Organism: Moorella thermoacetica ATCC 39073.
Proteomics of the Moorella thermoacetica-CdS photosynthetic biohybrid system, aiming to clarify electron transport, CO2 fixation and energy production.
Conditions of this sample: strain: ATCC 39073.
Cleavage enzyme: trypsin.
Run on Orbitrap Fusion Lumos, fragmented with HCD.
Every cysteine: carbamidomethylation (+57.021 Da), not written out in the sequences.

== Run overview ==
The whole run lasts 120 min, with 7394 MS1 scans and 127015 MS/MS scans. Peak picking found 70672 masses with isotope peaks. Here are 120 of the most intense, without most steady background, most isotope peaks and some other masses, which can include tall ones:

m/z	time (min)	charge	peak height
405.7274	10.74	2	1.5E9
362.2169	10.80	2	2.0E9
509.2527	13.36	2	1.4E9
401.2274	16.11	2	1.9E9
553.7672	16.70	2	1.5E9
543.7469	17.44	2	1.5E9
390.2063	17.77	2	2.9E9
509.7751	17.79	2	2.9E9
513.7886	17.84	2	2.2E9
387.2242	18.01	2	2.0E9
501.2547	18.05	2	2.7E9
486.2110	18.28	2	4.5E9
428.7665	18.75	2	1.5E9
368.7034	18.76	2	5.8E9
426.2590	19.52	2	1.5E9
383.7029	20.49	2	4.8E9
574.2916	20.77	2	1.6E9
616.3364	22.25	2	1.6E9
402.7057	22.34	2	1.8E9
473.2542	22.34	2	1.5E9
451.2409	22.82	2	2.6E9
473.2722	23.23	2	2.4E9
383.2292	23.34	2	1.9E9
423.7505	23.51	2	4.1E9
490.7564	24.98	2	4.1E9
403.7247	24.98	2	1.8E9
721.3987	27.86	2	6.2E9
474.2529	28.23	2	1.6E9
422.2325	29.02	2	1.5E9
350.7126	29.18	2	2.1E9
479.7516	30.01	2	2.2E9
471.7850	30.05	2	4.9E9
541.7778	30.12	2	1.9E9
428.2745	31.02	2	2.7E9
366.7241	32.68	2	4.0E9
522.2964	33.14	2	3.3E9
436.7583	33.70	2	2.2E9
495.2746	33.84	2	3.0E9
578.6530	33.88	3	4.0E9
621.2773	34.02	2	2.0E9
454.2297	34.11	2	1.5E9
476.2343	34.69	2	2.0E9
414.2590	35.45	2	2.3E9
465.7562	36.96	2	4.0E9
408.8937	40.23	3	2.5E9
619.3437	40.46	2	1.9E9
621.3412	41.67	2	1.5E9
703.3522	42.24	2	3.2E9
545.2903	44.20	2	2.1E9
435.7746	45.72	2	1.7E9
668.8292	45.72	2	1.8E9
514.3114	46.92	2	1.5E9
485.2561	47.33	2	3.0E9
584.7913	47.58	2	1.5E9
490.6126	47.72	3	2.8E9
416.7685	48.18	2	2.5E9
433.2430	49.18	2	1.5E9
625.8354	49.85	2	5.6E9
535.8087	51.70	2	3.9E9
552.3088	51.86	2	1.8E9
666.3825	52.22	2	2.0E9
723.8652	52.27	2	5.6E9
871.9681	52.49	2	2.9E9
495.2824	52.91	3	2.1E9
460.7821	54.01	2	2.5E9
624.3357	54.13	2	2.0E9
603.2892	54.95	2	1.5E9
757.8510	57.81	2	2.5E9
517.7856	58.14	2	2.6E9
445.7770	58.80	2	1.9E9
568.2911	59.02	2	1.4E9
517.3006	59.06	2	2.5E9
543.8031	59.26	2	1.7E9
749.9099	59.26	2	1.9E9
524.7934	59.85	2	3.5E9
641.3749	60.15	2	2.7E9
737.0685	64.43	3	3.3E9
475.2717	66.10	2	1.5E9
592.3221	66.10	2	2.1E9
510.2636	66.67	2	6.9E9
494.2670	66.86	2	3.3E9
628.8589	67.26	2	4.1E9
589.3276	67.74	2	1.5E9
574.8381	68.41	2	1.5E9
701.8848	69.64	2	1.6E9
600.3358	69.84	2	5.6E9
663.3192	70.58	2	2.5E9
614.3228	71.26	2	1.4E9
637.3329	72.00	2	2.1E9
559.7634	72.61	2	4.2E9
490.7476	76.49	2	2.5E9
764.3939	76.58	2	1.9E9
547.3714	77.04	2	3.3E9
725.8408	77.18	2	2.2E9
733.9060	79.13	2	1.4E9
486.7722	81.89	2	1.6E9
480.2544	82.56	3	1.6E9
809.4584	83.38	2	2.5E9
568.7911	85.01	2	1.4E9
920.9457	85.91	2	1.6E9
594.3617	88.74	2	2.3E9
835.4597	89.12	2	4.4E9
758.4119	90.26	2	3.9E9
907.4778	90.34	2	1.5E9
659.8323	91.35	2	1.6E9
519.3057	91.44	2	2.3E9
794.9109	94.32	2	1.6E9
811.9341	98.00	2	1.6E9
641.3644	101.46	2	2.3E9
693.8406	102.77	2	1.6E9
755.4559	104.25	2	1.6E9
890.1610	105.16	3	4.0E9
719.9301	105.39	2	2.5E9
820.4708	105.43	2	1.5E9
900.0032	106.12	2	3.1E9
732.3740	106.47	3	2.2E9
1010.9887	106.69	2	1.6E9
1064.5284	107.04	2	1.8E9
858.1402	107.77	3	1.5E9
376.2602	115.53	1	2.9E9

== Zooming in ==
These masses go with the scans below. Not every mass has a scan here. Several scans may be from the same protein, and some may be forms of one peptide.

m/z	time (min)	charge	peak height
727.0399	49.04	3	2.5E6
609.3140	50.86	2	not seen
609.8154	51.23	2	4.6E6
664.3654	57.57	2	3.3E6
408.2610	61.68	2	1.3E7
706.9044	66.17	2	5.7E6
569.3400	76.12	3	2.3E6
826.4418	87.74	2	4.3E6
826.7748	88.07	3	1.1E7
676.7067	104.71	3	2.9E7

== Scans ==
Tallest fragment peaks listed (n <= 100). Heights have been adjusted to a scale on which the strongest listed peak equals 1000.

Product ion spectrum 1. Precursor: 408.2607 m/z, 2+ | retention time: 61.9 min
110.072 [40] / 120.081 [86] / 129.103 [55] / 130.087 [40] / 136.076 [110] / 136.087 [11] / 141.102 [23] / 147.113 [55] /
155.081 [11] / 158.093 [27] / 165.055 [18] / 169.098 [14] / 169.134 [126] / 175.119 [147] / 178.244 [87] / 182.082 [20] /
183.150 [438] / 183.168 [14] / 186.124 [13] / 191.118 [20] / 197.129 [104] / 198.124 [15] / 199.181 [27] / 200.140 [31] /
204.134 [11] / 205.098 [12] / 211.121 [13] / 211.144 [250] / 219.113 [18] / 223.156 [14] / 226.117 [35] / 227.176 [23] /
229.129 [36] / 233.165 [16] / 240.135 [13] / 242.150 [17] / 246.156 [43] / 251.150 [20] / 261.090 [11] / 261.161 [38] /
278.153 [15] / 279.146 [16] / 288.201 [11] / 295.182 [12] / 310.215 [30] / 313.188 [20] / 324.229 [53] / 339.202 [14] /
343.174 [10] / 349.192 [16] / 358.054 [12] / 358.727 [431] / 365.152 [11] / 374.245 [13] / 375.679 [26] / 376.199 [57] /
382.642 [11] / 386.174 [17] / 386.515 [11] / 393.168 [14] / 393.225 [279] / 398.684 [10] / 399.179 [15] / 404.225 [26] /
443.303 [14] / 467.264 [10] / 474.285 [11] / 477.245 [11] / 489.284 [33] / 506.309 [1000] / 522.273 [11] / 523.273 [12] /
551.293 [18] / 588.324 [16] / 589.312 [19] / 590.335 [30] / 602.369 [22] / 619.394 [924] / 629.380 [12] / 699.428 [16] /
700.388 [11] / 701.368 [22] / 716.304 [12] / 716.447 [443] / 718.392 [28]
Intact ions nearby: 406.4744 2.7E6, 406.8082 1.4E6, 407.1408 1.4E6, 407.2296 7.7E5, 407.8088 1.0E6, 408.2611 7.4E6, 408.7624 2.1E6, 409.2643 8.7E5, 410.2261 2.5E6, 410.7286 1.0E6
Peptide: VPLLFAR
Reliability: high, 99%
Source protein: Beta-lactamase-like protein (Moth_0269, Q2RLT5)
Fragment matches:
- 175.119: y1 +R
- 246.156: y2 +A
- 393.225: y3 +F
- 506.309: y4 +L
- 619.394: y5 +L
- 716.447: y6 +P
- 358.727: y6 2+
- 197.129: b2 +VP
- 310.215: b3 +L
- 158.093: y1-NH3
- 229.129: y2-NH3
- 376.199: y3-NH3
- 489.284: y4-NH3
- 602.369: y5-NH3
- 169.134: a2
- 183.150: int PL-CO
- 191.118: int FA-CO
- 199.181: int LL-CO
- 211.144: int PL
- 219.113: int FA
- 227.176: int LL
- 233.165: int LF-CO
- 261.161: int LF
- 324.229: int PLL
- 374.245: int LLF
- 120.081: imm(F)

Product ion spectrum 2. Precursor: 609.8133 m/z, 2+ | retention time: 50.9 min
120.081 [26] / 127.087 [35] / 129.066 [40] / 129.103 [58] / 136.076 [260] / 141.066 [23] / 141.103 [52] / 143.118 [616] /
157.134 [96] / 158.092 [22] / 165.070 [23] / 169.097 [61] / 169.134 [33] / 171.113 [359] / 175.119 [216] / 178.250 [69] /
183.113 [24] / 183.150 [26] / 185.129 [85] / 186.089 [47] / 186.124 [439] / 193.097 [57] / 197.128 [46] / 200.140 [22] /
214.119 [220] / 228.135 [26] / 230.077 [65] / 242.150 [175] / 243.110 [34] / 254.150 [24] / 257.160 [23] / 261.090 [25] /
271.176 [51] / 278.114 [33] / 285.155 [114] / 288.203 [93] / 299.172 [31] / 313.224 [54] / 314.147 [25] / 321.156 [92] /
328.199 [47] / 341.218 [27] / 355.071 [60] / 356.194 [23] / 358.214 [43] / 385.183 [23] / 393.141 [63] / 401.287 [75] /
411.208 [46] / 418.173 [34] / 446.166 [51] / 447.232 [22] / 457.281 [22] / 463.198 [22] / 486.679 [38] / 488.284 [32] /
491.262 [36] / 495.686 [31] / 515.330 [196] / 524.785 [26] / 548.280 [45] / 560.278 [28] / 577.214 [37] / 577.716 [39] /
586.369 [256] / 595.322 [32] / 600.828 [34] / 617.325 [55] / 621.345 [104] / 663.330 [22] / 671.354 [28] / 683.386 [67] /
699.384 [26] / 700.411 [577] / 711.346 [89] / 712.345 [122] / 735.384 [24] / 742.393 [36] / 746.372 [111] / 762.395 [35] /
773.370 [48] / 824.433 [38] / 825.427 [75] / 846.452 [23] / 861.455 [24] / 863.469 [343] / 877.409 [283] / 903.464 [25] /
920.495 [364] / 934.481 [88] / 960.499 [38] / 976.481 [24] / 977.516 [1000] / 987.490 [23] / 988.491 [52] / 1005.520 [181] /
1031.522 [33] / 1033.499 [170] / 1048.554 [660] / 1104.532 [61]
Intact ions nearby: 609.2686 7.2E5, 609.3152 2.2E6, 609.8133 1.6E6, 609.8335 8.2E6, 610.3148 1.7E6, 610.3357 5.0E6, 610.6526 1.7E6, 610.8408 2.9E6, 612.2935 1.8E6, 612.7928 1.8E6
Peptide: LAGVMEEEALR at M+1
Reliability: high, 99%
Source protein: Type II secretion system protein GspF domain-containing protein (Moth_0337, Q2RLL8)
Fragment matches:
- 175.119: y1 +R
- 288.203: y2 +L
- 488.284: y4 +EA
- 617.325: y5 +E
- 746.372: y6 +E
- 877.409: y7 +M
- 976.481: y8 +V
- 1033.499: y9 +G
- 1104.532: y10 +A
- 185.129: b2 +LA
- 242.150: b3 +G
- 341.218: b4 +V
- 158.092: y1-NH3
- 271.176: y2-NH3
- 157.134: a2
- 313.224: a4

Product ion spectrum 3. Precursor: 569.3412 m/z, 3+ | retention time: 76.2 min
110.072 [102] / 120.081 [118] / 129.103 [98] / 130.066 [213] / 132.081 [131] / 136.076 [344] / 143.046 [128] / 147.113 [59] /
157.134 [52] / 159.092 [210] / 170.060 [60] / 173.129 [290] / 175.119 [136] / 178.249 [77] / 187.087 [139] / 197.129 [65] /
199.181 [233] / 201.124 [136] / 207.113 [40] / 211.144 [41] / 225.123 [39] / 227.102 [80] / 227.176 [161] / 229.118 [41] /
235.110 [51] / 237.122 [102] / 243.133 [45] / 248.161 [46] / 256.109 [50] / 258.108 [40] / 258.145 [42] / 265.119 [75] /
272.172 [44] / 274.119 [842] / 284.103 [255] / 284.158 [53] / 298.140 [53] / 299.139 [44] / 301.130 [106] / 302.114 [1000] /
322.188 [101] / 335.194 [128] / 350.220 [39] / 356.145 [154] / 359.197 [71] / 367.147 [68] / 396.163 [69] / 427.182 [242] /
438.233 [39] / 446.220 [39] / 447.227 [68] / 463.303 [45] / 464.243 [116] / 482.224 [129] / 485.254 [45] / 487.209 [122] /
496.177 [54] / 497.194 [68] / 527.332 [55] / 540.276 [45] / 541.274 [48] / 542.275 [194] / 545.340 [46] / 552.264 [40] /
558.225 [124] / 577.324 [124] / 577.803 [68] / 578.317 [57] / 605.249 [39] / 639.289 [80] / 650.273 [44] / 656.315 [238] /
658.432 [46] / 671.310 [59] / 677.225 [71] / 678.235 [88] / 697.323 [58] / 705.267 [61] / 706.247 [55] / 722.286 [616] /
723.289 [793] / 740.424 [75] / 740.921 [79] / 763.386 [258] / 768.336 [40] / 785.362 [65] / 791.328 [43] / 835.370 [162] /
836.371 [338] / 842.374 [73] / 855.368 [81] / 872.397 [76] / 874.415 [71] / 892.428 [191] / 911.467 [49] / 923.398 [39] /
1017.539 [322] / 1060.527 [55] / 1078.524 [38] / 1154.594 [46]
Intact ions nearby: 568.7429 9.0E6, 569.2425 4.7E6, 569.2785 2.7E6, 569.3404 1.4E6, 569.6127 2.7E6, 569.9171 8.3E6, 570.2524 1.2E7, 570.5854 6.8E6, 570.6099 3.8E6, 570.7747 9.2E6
Peptide: LLLLVHPTYEGVVPR
Reliability: fairly high, 90%
Source protein: Arginine decarboxylase (Moth_0041, Q2RMF9)
Fragment matches:
- 175.119: y1 +R
- 272.172: y2 +P
- 527.332: y5 +GVV
- 1017.539: y9
- 1154.594: y10 +H
- 577.803: y10 2+
- 740.424: y13 2+ +LLV
- 227.176: b2 +LL
- 199.181: a2
- 110.072: imm(H)
- 136.076: imm(Y)
- 740.921: y13 2+ M+1
Apparently also in the isolation window: WYHYWSENGYFR, charge 3, m/z 569.92; its peaks: y2 322.188, y3 485.254, b3 487.209, y4 542.275, b4 650.273, y5 656.315, y6 785.362, y7 872.397

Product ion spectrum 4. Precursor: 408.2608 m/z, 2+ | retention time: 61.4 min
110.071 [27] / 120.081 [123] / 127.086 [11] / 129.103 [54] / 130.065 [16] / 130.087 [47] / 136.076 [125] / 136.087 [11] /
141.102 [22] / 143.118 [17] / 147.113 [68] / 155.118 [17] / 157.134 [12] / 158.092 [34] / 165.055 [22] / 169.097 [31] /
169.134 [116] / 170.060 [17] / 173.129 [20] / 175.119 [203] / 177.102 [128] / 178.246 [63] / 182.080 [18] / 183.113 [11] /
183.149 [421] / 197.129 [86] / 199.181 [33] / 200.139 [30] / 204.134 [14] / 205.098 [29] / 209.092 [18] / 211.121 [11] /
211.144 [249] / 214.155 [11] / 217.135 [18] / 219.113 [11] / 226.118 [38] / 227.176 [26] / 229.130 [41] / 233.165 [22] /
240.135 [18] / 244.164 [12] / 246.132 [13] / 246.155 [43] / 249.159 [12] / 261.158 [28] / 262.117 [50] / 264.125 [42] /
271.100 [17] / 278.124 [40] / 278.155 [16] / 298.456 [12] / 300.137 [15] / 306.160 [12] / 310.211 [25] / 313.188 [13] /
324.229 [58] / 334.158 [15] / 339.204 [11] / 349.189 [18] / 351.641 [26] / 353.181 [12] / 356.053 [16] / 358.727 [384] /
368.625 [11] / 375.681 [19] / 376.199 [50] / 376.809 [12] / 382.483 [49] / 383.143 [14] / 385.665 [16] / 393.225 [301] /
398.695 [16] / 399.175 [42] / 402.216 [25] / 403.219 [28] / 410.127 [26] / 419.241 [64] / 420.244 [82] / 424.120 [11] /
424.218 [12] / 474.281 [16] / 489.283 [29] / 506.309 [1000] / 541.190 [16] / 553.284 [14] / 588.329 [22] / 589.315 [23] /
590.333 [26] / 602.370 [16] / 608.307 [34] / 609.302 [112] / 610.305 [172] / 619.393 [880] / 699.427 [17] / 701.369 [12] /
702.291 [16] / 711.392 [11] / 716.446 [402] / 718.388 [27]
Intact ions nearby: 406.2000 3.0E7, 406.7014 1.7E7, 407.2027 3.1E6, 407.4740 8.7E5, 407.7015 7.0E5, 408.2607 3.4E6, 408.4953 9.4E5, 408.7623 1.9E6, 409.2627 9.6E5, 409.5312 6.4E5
Same precursor as scan 1 and at about the same time. Recurring here: that scan's b3, y1, y2, y3, y4, y5, y6 and y6 2+.
Peptide: VPLLFAR
Reliability: high, 99%
Source protein: Beta-lactamase-like protein (Moth_0269, Q2RLT5)
Fragment matches:
- 175.119: y1 +R
- 246.155: y2 +A
- 393.225: y3 +F
- 506.309: y4 +L
- 619.393: y5 +L
- 716.446: y6 +P
- 358.727: y6 2+
- 197.129: b2 +VP
- 310.211: b3 +L
- 158.092: y1-NH3
- 229.130: y2-NH3
- 376.199: y3-NH3
- 489.283: y4-NH3
- 602.370: y5-NH3
- 169.134: a2
- 183.149: int PL-CO
- 199.181: int LL-CO
- 211.144: int PL
- 219.113: int FA
- 227.176: int LL
- 233.165: int LF-CO
- 261.158: int LF
- 324.229: int PLL
- 120.081: imm(F)

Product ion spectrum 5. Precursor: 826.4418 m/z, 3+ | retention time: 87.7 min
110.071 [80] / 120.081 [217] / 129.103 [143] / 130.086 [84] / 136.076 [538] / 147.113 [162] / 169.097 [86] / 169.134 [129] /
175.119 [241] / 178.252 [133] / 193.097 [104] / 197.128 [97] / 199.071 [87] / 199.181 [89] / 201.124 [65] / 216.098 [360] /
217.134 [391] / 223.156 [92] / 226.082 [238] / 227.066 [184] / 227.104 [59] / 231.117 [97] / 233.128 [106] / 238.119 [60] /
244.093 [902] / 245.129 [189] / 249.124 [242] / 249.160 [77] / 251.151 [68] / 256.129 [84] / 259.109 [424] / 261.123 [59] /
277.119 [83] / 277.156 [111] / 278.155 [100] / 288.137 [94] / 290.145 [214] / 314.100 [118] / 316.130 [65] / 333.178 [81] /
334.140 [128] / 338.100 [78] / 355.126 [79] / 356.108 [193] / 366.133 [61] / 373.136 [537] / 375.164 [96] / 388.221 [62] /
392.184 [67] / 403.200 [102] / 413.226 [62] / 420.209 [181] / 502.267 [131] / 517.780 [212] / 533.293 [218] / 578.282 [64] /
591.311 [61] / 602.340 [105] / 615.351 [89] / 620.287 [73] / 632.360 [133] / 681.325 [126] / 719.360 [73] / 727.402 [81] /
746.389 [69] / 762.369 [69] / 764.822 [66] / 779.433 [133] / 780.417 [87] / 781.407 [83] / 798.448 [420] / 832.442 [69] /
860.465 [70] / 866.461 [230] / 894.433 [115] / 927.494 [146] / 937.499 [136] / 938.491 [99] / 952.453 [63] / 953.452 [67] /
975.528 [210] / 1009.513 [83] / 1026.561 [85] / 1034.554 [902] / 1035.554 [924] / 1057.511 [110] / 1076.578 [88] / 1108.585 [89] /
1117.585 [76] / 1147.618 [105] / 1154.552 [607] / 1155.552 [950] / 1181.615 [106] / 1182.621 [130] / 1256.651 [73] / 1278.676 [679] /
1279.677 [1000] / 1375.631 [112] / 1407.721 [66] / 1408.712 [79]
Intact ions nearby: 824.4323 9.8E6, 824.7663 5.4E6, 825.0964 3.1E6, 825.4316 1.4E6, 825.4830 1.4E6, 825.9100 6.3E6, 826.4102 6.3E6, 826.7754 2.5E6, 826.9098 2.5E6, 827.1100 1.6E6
Peptide: YLLPAHGQEVITEVEPVLEANR
Reliability: fairly high, 90%
Source protein: Beta-lactamase-like protein (Moth_0269, Q2RLT5)
Fragment matches:
- 175.119: y1 +R
- 245.129: y4 2+ +EAN
- 798.448: y7 +PVL
- 927.494: y8 +E
- 1026.561: y9 +V
- 1256.651: y11 +TE
- 277.156: b2 +YL
- 1009.513: b9
- 1108.585: b10 +V
- 938.491: b17 2+
- 249.160: a2
- 110.071: imm(H)
- 136.076: imm(Y)
Apparently also in the isolation window: NEEPFPASFVLSGEK, charge 2, m/z 825.91; its peaks: y1 147.113, b2 244.093, y3 333.178, b3 373.136, y4 420.209, y5 533.293, y6 632.360, y7 779.433, y8 866.461, y9 937.499, y10 1034.554, y12 1278.676, y13 1407.721

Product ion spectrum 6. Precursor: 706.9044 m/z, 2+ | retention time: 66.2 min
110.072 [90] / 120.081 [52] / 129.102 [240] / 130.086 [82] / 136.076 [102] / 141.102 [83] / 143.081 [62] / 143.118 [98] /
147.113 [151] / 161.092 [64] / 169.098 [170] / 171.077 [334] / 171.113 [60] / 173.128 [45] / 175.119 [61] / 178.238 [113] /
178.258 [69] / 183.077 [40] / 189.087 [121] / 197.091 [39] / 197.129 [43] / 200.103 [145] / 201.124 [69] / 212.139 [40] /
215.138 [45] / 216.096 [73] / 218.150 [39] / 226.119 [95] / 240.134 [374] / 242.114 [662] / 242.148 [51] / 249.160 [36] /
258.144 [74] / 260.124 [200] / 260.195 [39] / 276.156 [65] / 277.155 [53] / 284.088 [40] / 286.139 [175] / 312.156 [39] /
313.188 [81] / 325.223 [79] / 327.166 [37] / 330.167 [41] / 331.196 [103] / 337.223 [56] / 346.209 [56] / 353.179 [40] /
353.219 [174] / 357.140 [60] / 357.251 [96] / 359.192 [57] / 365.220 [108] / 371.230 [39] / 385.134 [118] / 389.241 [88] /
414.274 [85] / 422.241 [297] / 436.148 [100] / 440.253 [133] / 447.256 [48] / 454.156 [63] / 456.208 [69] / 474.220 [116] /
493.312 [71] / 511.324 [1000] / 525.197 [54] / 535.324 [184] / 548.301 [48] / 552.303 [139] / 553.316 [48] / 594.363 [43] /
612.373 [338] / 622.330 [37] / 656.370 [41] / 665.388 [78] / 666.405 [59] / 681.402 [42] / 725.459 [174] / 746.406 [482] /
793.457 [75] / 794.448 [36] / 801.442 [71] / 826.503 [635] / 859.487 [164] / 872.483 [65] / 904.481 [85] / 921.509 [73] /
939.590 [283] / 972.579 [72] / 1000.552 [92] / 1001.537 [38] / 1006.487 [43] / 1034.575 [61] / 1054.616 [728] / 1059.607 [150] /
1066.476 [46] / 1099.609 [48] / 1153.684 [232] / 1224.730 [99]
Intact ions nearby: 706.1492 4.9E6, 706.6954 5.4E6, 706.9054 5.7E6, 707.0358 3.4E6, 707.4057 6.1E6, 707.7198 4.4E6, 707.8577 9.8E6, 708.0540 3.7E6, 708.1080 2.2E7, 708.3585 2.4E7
Peptide: STAVDITITPGPLK
Reliability: high, 99%
Source protein: Beta-lactamase-like protein (Moth_0269, Q2RLT5)
Fragment matches:
- 147.113: y1 +K
- 260.195: y2 +L
- 357.251: y3 +P
- 414.274: y4 +G
- 511.324: y5 +P
- 612.373: y6 +T
- 725.459: y7 +I
- 826.503: y8 +T
- 939.590: y9 +I
- 1054.616: y10 +D
- 1153.684: y11 +V
- 1224.730: y12 +A
- 189.087: b2 +ST
- 260.124: b3 +A
- 359.192: b4 +V
- 474.220: b5 +D
- 801.442: b8 +ITI
- 129.102: y1-H2O
- 130.086: y1-NH3
- 594.363: y6-H2O
- 171.077: b2-H2O
- 242.114: b3-H2O
- 456.208: b5-H2O
- 161.092: a2
- 331.196: a4
- 143.118: int AV-CO
- 171.113: int AV
- 197.129: int IT-H2O
- 215.138: int IT
- 286.139: int AVD
- 312.156: int DIT-H2O
- 330.167: int DIT
- 365.220: int PGPL

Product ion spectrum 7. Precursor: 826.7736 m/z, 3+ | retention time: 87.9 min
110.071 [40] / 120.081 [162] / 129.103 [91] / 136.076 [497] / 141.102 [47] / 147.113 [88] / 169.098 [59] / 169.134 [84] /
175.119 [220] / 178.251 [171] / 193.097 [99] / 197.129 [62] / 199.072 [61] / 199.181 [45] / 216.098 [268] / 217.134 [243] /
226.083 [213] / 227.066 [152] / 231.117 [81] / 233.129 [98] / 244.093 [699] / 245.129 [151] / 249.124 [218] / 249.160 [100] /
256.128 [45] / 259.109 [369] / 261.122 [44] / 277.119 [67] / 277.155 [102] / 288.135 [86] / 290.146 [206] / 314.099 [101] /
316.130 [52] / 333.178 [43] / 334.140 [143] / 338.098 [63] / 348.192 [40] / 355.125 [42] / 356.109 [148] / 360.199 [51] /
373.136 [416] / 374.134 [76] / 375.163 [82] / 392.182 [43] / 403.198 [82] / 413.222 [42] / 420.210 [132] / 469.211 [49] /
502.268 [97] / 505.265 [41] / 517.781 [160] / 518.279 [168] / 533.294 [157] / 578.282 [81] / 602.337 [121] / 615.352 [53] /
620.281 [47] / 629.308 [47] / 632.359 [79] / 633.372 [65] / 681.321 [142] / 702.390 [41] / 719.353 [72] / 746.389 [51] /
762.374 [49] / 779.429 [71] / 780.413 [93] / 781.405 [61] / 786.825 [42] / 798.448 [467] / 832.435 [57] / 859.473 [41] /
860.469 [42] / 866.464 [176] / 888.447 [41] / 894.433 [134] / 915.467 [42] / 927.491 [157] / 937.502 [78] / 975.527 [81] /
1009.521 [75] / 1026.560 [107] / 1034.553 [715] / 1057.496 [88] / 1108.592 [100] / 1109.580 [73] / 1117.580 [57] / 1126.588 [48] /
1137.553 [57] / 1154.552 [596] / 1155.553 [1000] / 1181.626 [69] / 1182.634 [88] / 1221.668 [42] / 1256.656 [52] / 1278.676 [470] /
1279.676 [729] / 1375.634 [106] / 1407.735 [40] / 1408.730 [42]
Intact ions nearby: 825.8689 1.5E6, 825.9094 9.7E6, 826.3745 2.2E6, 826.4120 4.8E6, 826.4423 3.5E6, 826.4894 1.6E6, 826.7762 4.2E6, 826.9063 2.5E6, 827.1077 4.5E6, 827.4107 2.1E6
Peptide: YLLPAHGQEVITEVEPVLEANR at M+1
Reliability: high, 99%
Source protein: Beta-lactamase-like protein (Moth_0269, Q2RLT5)
Fragment matches:
- 175.119: y1 +R
- 360.199: y3 +AN
- 245.129: y4 2+ +E
- 602.337: y5 +L
- 798.448: y7 +PV
- 927.491: y8 +E
- 1026.560: y9 +V
- 1256.656: y11 +TE
- 277.155: b2 +YL
- 348.192: b6 2+
- 1009.521: b9 +GQE
- 505.265: b9 2+
- 1108.592: b10 +V
- 1221.668: b11 +I
- 249.160: a2
- 110.071: imm(H)
- 136.076: imm(Y)

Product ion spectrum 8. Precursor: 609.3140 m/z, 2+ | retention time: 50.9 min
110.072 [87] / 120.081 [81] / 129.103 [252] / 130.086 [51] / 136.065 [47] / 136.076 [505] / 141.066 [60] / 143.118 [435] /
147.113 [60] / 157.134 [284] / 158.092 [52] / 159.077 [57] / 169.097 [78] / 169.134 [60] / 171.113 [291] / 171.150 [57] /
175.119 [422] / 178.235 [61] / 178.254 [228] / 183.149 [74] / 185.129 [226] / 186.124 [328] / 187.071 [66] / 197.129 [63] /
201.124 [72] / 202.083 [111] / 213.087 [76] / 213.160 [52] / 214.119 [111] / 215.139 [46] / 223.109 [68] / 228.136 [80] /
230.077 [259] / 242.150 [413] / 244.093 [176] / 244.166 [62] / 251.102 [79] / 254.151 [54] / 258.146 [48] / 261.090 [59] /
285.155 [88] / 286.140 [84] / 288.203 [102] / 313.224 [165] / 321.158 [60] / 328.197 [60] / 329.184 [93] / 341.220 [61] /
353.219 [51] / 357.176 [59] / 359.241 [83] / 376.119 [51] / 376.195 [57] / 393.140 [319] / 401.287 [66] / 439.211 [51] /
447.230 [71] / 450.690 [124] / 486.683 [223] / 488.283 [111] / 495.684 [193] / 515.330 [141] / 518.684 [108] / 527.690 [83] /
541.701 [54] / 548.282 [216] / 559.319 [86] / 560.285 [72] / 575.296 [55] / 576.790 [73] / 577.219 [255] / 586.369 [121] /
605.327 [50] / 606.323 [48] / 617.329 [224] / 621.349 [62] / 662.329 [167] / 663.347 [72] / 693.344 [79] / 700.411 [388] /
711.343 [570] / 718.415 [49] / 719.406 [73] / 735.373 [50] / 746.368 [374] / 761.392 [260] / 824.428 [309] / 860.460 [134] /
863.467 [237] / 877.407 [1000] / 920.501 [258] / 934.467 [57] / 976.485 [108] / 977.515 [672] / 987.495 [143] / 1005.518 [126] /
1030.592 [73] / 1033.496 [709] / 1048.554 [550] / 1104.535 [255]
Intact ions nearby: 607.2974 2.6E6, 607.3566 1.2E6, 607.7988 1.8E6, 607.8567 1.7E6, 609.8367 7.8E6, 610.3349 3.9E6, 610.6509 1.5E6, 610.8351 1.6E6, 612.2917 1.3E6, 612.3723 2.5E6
Peptide: LAGVMEEEALR
Reliability: high, 99%
Source protein: Type II secretion system protein GspF domain-containing protein (Moth_0337, Q2RLL8)
Fragment matches:
- 175.119: y1 +R
- 288.203: y2 +L
- 359.241: y3 +A
- 488.283: y4 +E
- 617.329: y5 +E
- 746.368: y6 +E
- 877.407: y7 +M
- 439.211: y7 2+
- 976.485: y8 +V
- 1033.496: y9 +G
- 1104.535: y10 +A
- 185.129: b2 +LA
- 242.150: b3 +G
- 341.220: b4 +V
- 158.092: y1-NH3
- 157.134: a2
- 313.224: a4
- 228.136: int AGV
Apparently also in the isolation window: GLAGGYNANLIR, charge 2, m/z 609.84; its peaks: b2 171.113, y3 401.287, y4 515.330, y5 586.369, y6 700.411, y8 920.501, y9 977.515, y10 1048.554

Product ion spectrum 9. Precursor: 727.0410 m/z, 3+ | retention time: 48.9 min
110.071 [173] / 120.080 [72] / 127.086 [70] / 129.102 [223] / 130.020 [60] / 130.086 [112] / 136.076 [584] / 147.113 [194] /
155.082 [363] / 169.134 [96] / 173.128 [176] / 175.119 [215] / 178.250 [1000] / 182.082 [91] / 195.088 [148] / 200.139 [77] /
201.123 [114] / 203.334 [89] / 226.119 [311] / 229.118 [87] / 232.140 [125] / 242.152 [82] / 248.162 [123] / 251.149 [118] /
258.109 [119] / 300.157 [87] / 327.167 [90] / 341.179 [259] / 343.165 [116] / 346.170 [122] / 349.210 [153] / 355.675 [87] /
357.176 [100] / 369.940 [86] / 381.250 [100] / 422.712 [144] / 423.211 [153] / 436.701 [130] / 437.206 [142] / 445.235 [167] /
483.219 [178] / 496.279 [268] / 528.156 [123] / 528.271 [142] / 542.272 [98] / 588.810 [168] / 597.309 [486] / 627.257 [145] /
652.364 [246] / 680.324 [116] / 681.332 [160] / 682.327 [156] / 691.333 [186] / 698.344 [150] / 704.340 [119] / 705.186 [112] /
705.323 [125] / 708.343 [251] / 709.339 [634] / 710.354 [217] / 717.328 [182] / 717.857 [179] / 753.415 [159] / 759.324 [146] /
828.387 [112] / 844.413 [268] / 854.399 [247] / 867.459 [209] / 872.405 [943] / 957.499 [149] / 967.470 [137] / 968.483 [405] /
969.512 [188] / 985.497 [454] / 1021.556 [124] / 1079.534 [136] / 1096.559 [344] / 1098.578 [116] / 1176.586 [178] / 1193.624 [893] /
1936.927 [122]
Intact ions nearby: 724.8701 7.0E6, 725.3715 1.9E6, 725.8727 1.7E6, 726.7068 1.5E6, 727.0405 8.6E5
Peptide: IHGHTYYIPGATNTGVFTTK at M+1
Reliability: high, 99%
Source protein: Beta-lactamase-like protein (Moth_0269, Q2RLT5)
Fragment matches:
- 147.113: y1 +K
- 248.162: y2 +T
- 349.210: y3 +T
- 496.279: y4 +F
- 652.364: y6 +GV
- 753.415: y7 +T
- 867.459: y8 +N
- 1096.559: y11 +GAT
- 1193.624: y12 +P
- 597.309: y12 2+
- 251.149: b2 +IH
- 445.235: b4 +GH
- 709.339: b6 +TY
- 872.405: b7 +Y
- 436.701: b7 2+
- 985.497: b8 +I
- 129.102: y1-H2O
- 130.086: y1-NH3
- 1079.534: y11-NH3
- 1176.586: y12-NH3
- 588.810: y12-NH3 2+
- 528.271: b5-H2O
- 691.333: b6-H2O
- 346.170: b6-H2O 2+
- 854.399: b7-H2O
- 967.470: b8-H2O
- 704.340: b13-H2O 2+
- 844.413: a7
- 957.499: a8
- 127.086: int PG-CO
- 155.082: int PG
- 195.088: int HG
- 226.119: int PGA
- 327.167: int PGAT
- 110.071: imm(H)
- 120.080: imm(F)
- 136.076: imm(Y)
- 437.206: b7 2+ M+1

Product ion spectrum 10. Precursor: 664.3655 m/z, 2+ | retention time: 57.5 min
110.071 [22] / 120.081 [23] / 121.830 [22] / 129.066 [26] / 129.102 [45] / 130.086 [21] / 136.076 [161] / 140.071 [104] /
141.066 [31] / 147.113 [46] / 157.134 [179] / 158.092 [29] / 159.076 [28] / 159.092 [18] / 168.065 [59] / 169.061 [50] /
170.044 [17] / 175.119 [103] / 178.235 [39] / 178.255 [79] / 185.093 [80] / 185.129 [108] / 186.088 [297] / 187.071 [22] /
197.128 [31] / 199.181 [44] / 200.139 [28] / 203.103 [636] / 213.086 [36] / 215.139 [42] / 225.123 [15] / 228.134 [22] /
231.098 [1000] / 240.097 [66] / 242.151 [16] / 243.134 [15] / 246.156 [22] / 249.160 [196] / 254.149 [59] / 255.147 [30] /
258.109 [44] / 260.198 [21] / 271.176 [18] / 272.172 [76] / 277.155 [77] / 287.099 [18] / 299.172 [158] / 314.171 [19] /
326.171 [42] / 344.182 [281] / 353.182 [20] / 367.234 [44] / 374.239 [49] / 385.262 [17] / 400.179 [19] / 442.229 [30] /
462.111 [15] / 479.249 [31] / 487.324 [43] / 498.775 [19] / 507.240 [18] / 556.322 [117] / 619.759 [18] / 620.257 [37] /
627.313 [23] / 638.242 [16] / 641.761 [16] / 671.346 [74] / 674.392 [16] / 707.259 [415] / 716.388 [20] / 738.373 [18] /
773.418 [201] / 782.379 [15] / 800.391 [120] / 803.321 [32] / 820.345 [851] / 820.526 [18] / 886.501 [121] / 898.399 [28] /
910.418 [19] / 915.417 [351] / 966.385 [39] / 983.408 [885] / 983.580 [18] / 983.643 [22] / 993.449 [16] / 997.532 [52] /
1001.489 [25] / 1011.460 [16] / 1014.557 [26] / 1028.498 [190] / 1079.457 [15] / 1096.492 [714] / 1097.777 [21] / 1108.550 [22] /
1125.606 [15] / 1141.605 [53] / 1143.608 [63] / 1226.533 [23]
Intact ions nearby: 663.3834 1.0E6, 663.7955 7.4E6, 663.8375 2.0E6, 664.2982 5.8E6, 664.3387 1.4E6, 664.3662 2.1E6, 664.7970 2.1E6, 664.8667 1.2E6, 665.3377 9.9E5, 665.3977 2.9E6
Peptide: AIEQLGNDINLK
Reliability: fairly high, 90%
Source protein: Type II secretion system protein GspF domain-containing protein (Moth_0337, Q2RLL8)
Fragment matches:
- 147.113: y1 +K
- 260.198: y2 +L
- 374.239: y3 +N
- 487.324: y4 +I
- 716.388: y6 +ND
- 773.418: y7 +G
- 886.501: y8 +L
- 1014.557: y9 +Q
- 1143.608: y10 +E
- 185.129: b2 +AI
- 314.171: b3 +E
- 442.229: b4 +Q
- 129.102: y1-H2O
- 130.086: y1-NH3
- 997.532: y9-NH3
- 498.775: y9-H2O 2+
- 1125.606: y10-H2O
- 157.134: a2

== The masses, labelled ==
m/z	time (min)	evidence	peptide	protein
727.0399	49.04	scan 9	IHGHTYYIPGATNTGVFTTK at M+1	Beta-lactamase-like protein (Q2RLT5)
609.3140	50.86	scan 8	LAGVMEEEALR	Type II secretion system protein GspF domain-containing protein (Q2RLL8)
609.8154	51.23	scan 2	LAGVMEEEALR at M+1	Type II secretion system protein GspF domain-containing protein (Q2RLL8)
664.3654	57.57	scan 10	AIEQLGNDINLK	Type II secretion system protein GspF domain-containing protein (Q2RLL8)
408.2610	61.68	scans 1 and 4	VPLLFAR	Beta-lactamase-like protein (Q2RLT5)
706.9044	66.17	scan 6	STAVDITITPGPLK	Beta-lactamase-like protein (Q2RLT5)
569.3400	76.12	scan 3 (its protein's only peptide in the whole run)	LLLLVHPTYEGVVPR	Arginine decarboxylase (Q2RMF9) (rests on one peptide)
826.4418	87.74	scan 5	YLLPAHGQEVITEVEPVLEANR	Beta-lactamase-like protein (Q2RLT5)
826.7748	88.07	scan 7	YLLPAHGQEVITEVEPVLEANR at M+1	Beta-lactamase-like protein (Q2RLT5)
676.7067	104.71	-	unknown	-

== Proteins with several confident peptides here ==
- Scans 1, 4, 5, 6, 7 and 9: 4 peptides of Beta-lactamase-like protein (Moth_0269, Q2RLT5). These scans cover residues 6-25, 114-134 and 202-223 of its 297 residues.
- Scans 2, 8 and 10: 2 peptides of Type II secretion system protein GspF domain-containing protein (Moth_0337, Q2RLL8). These scans cover residues 164-175 and 195-205 of its 259 residues.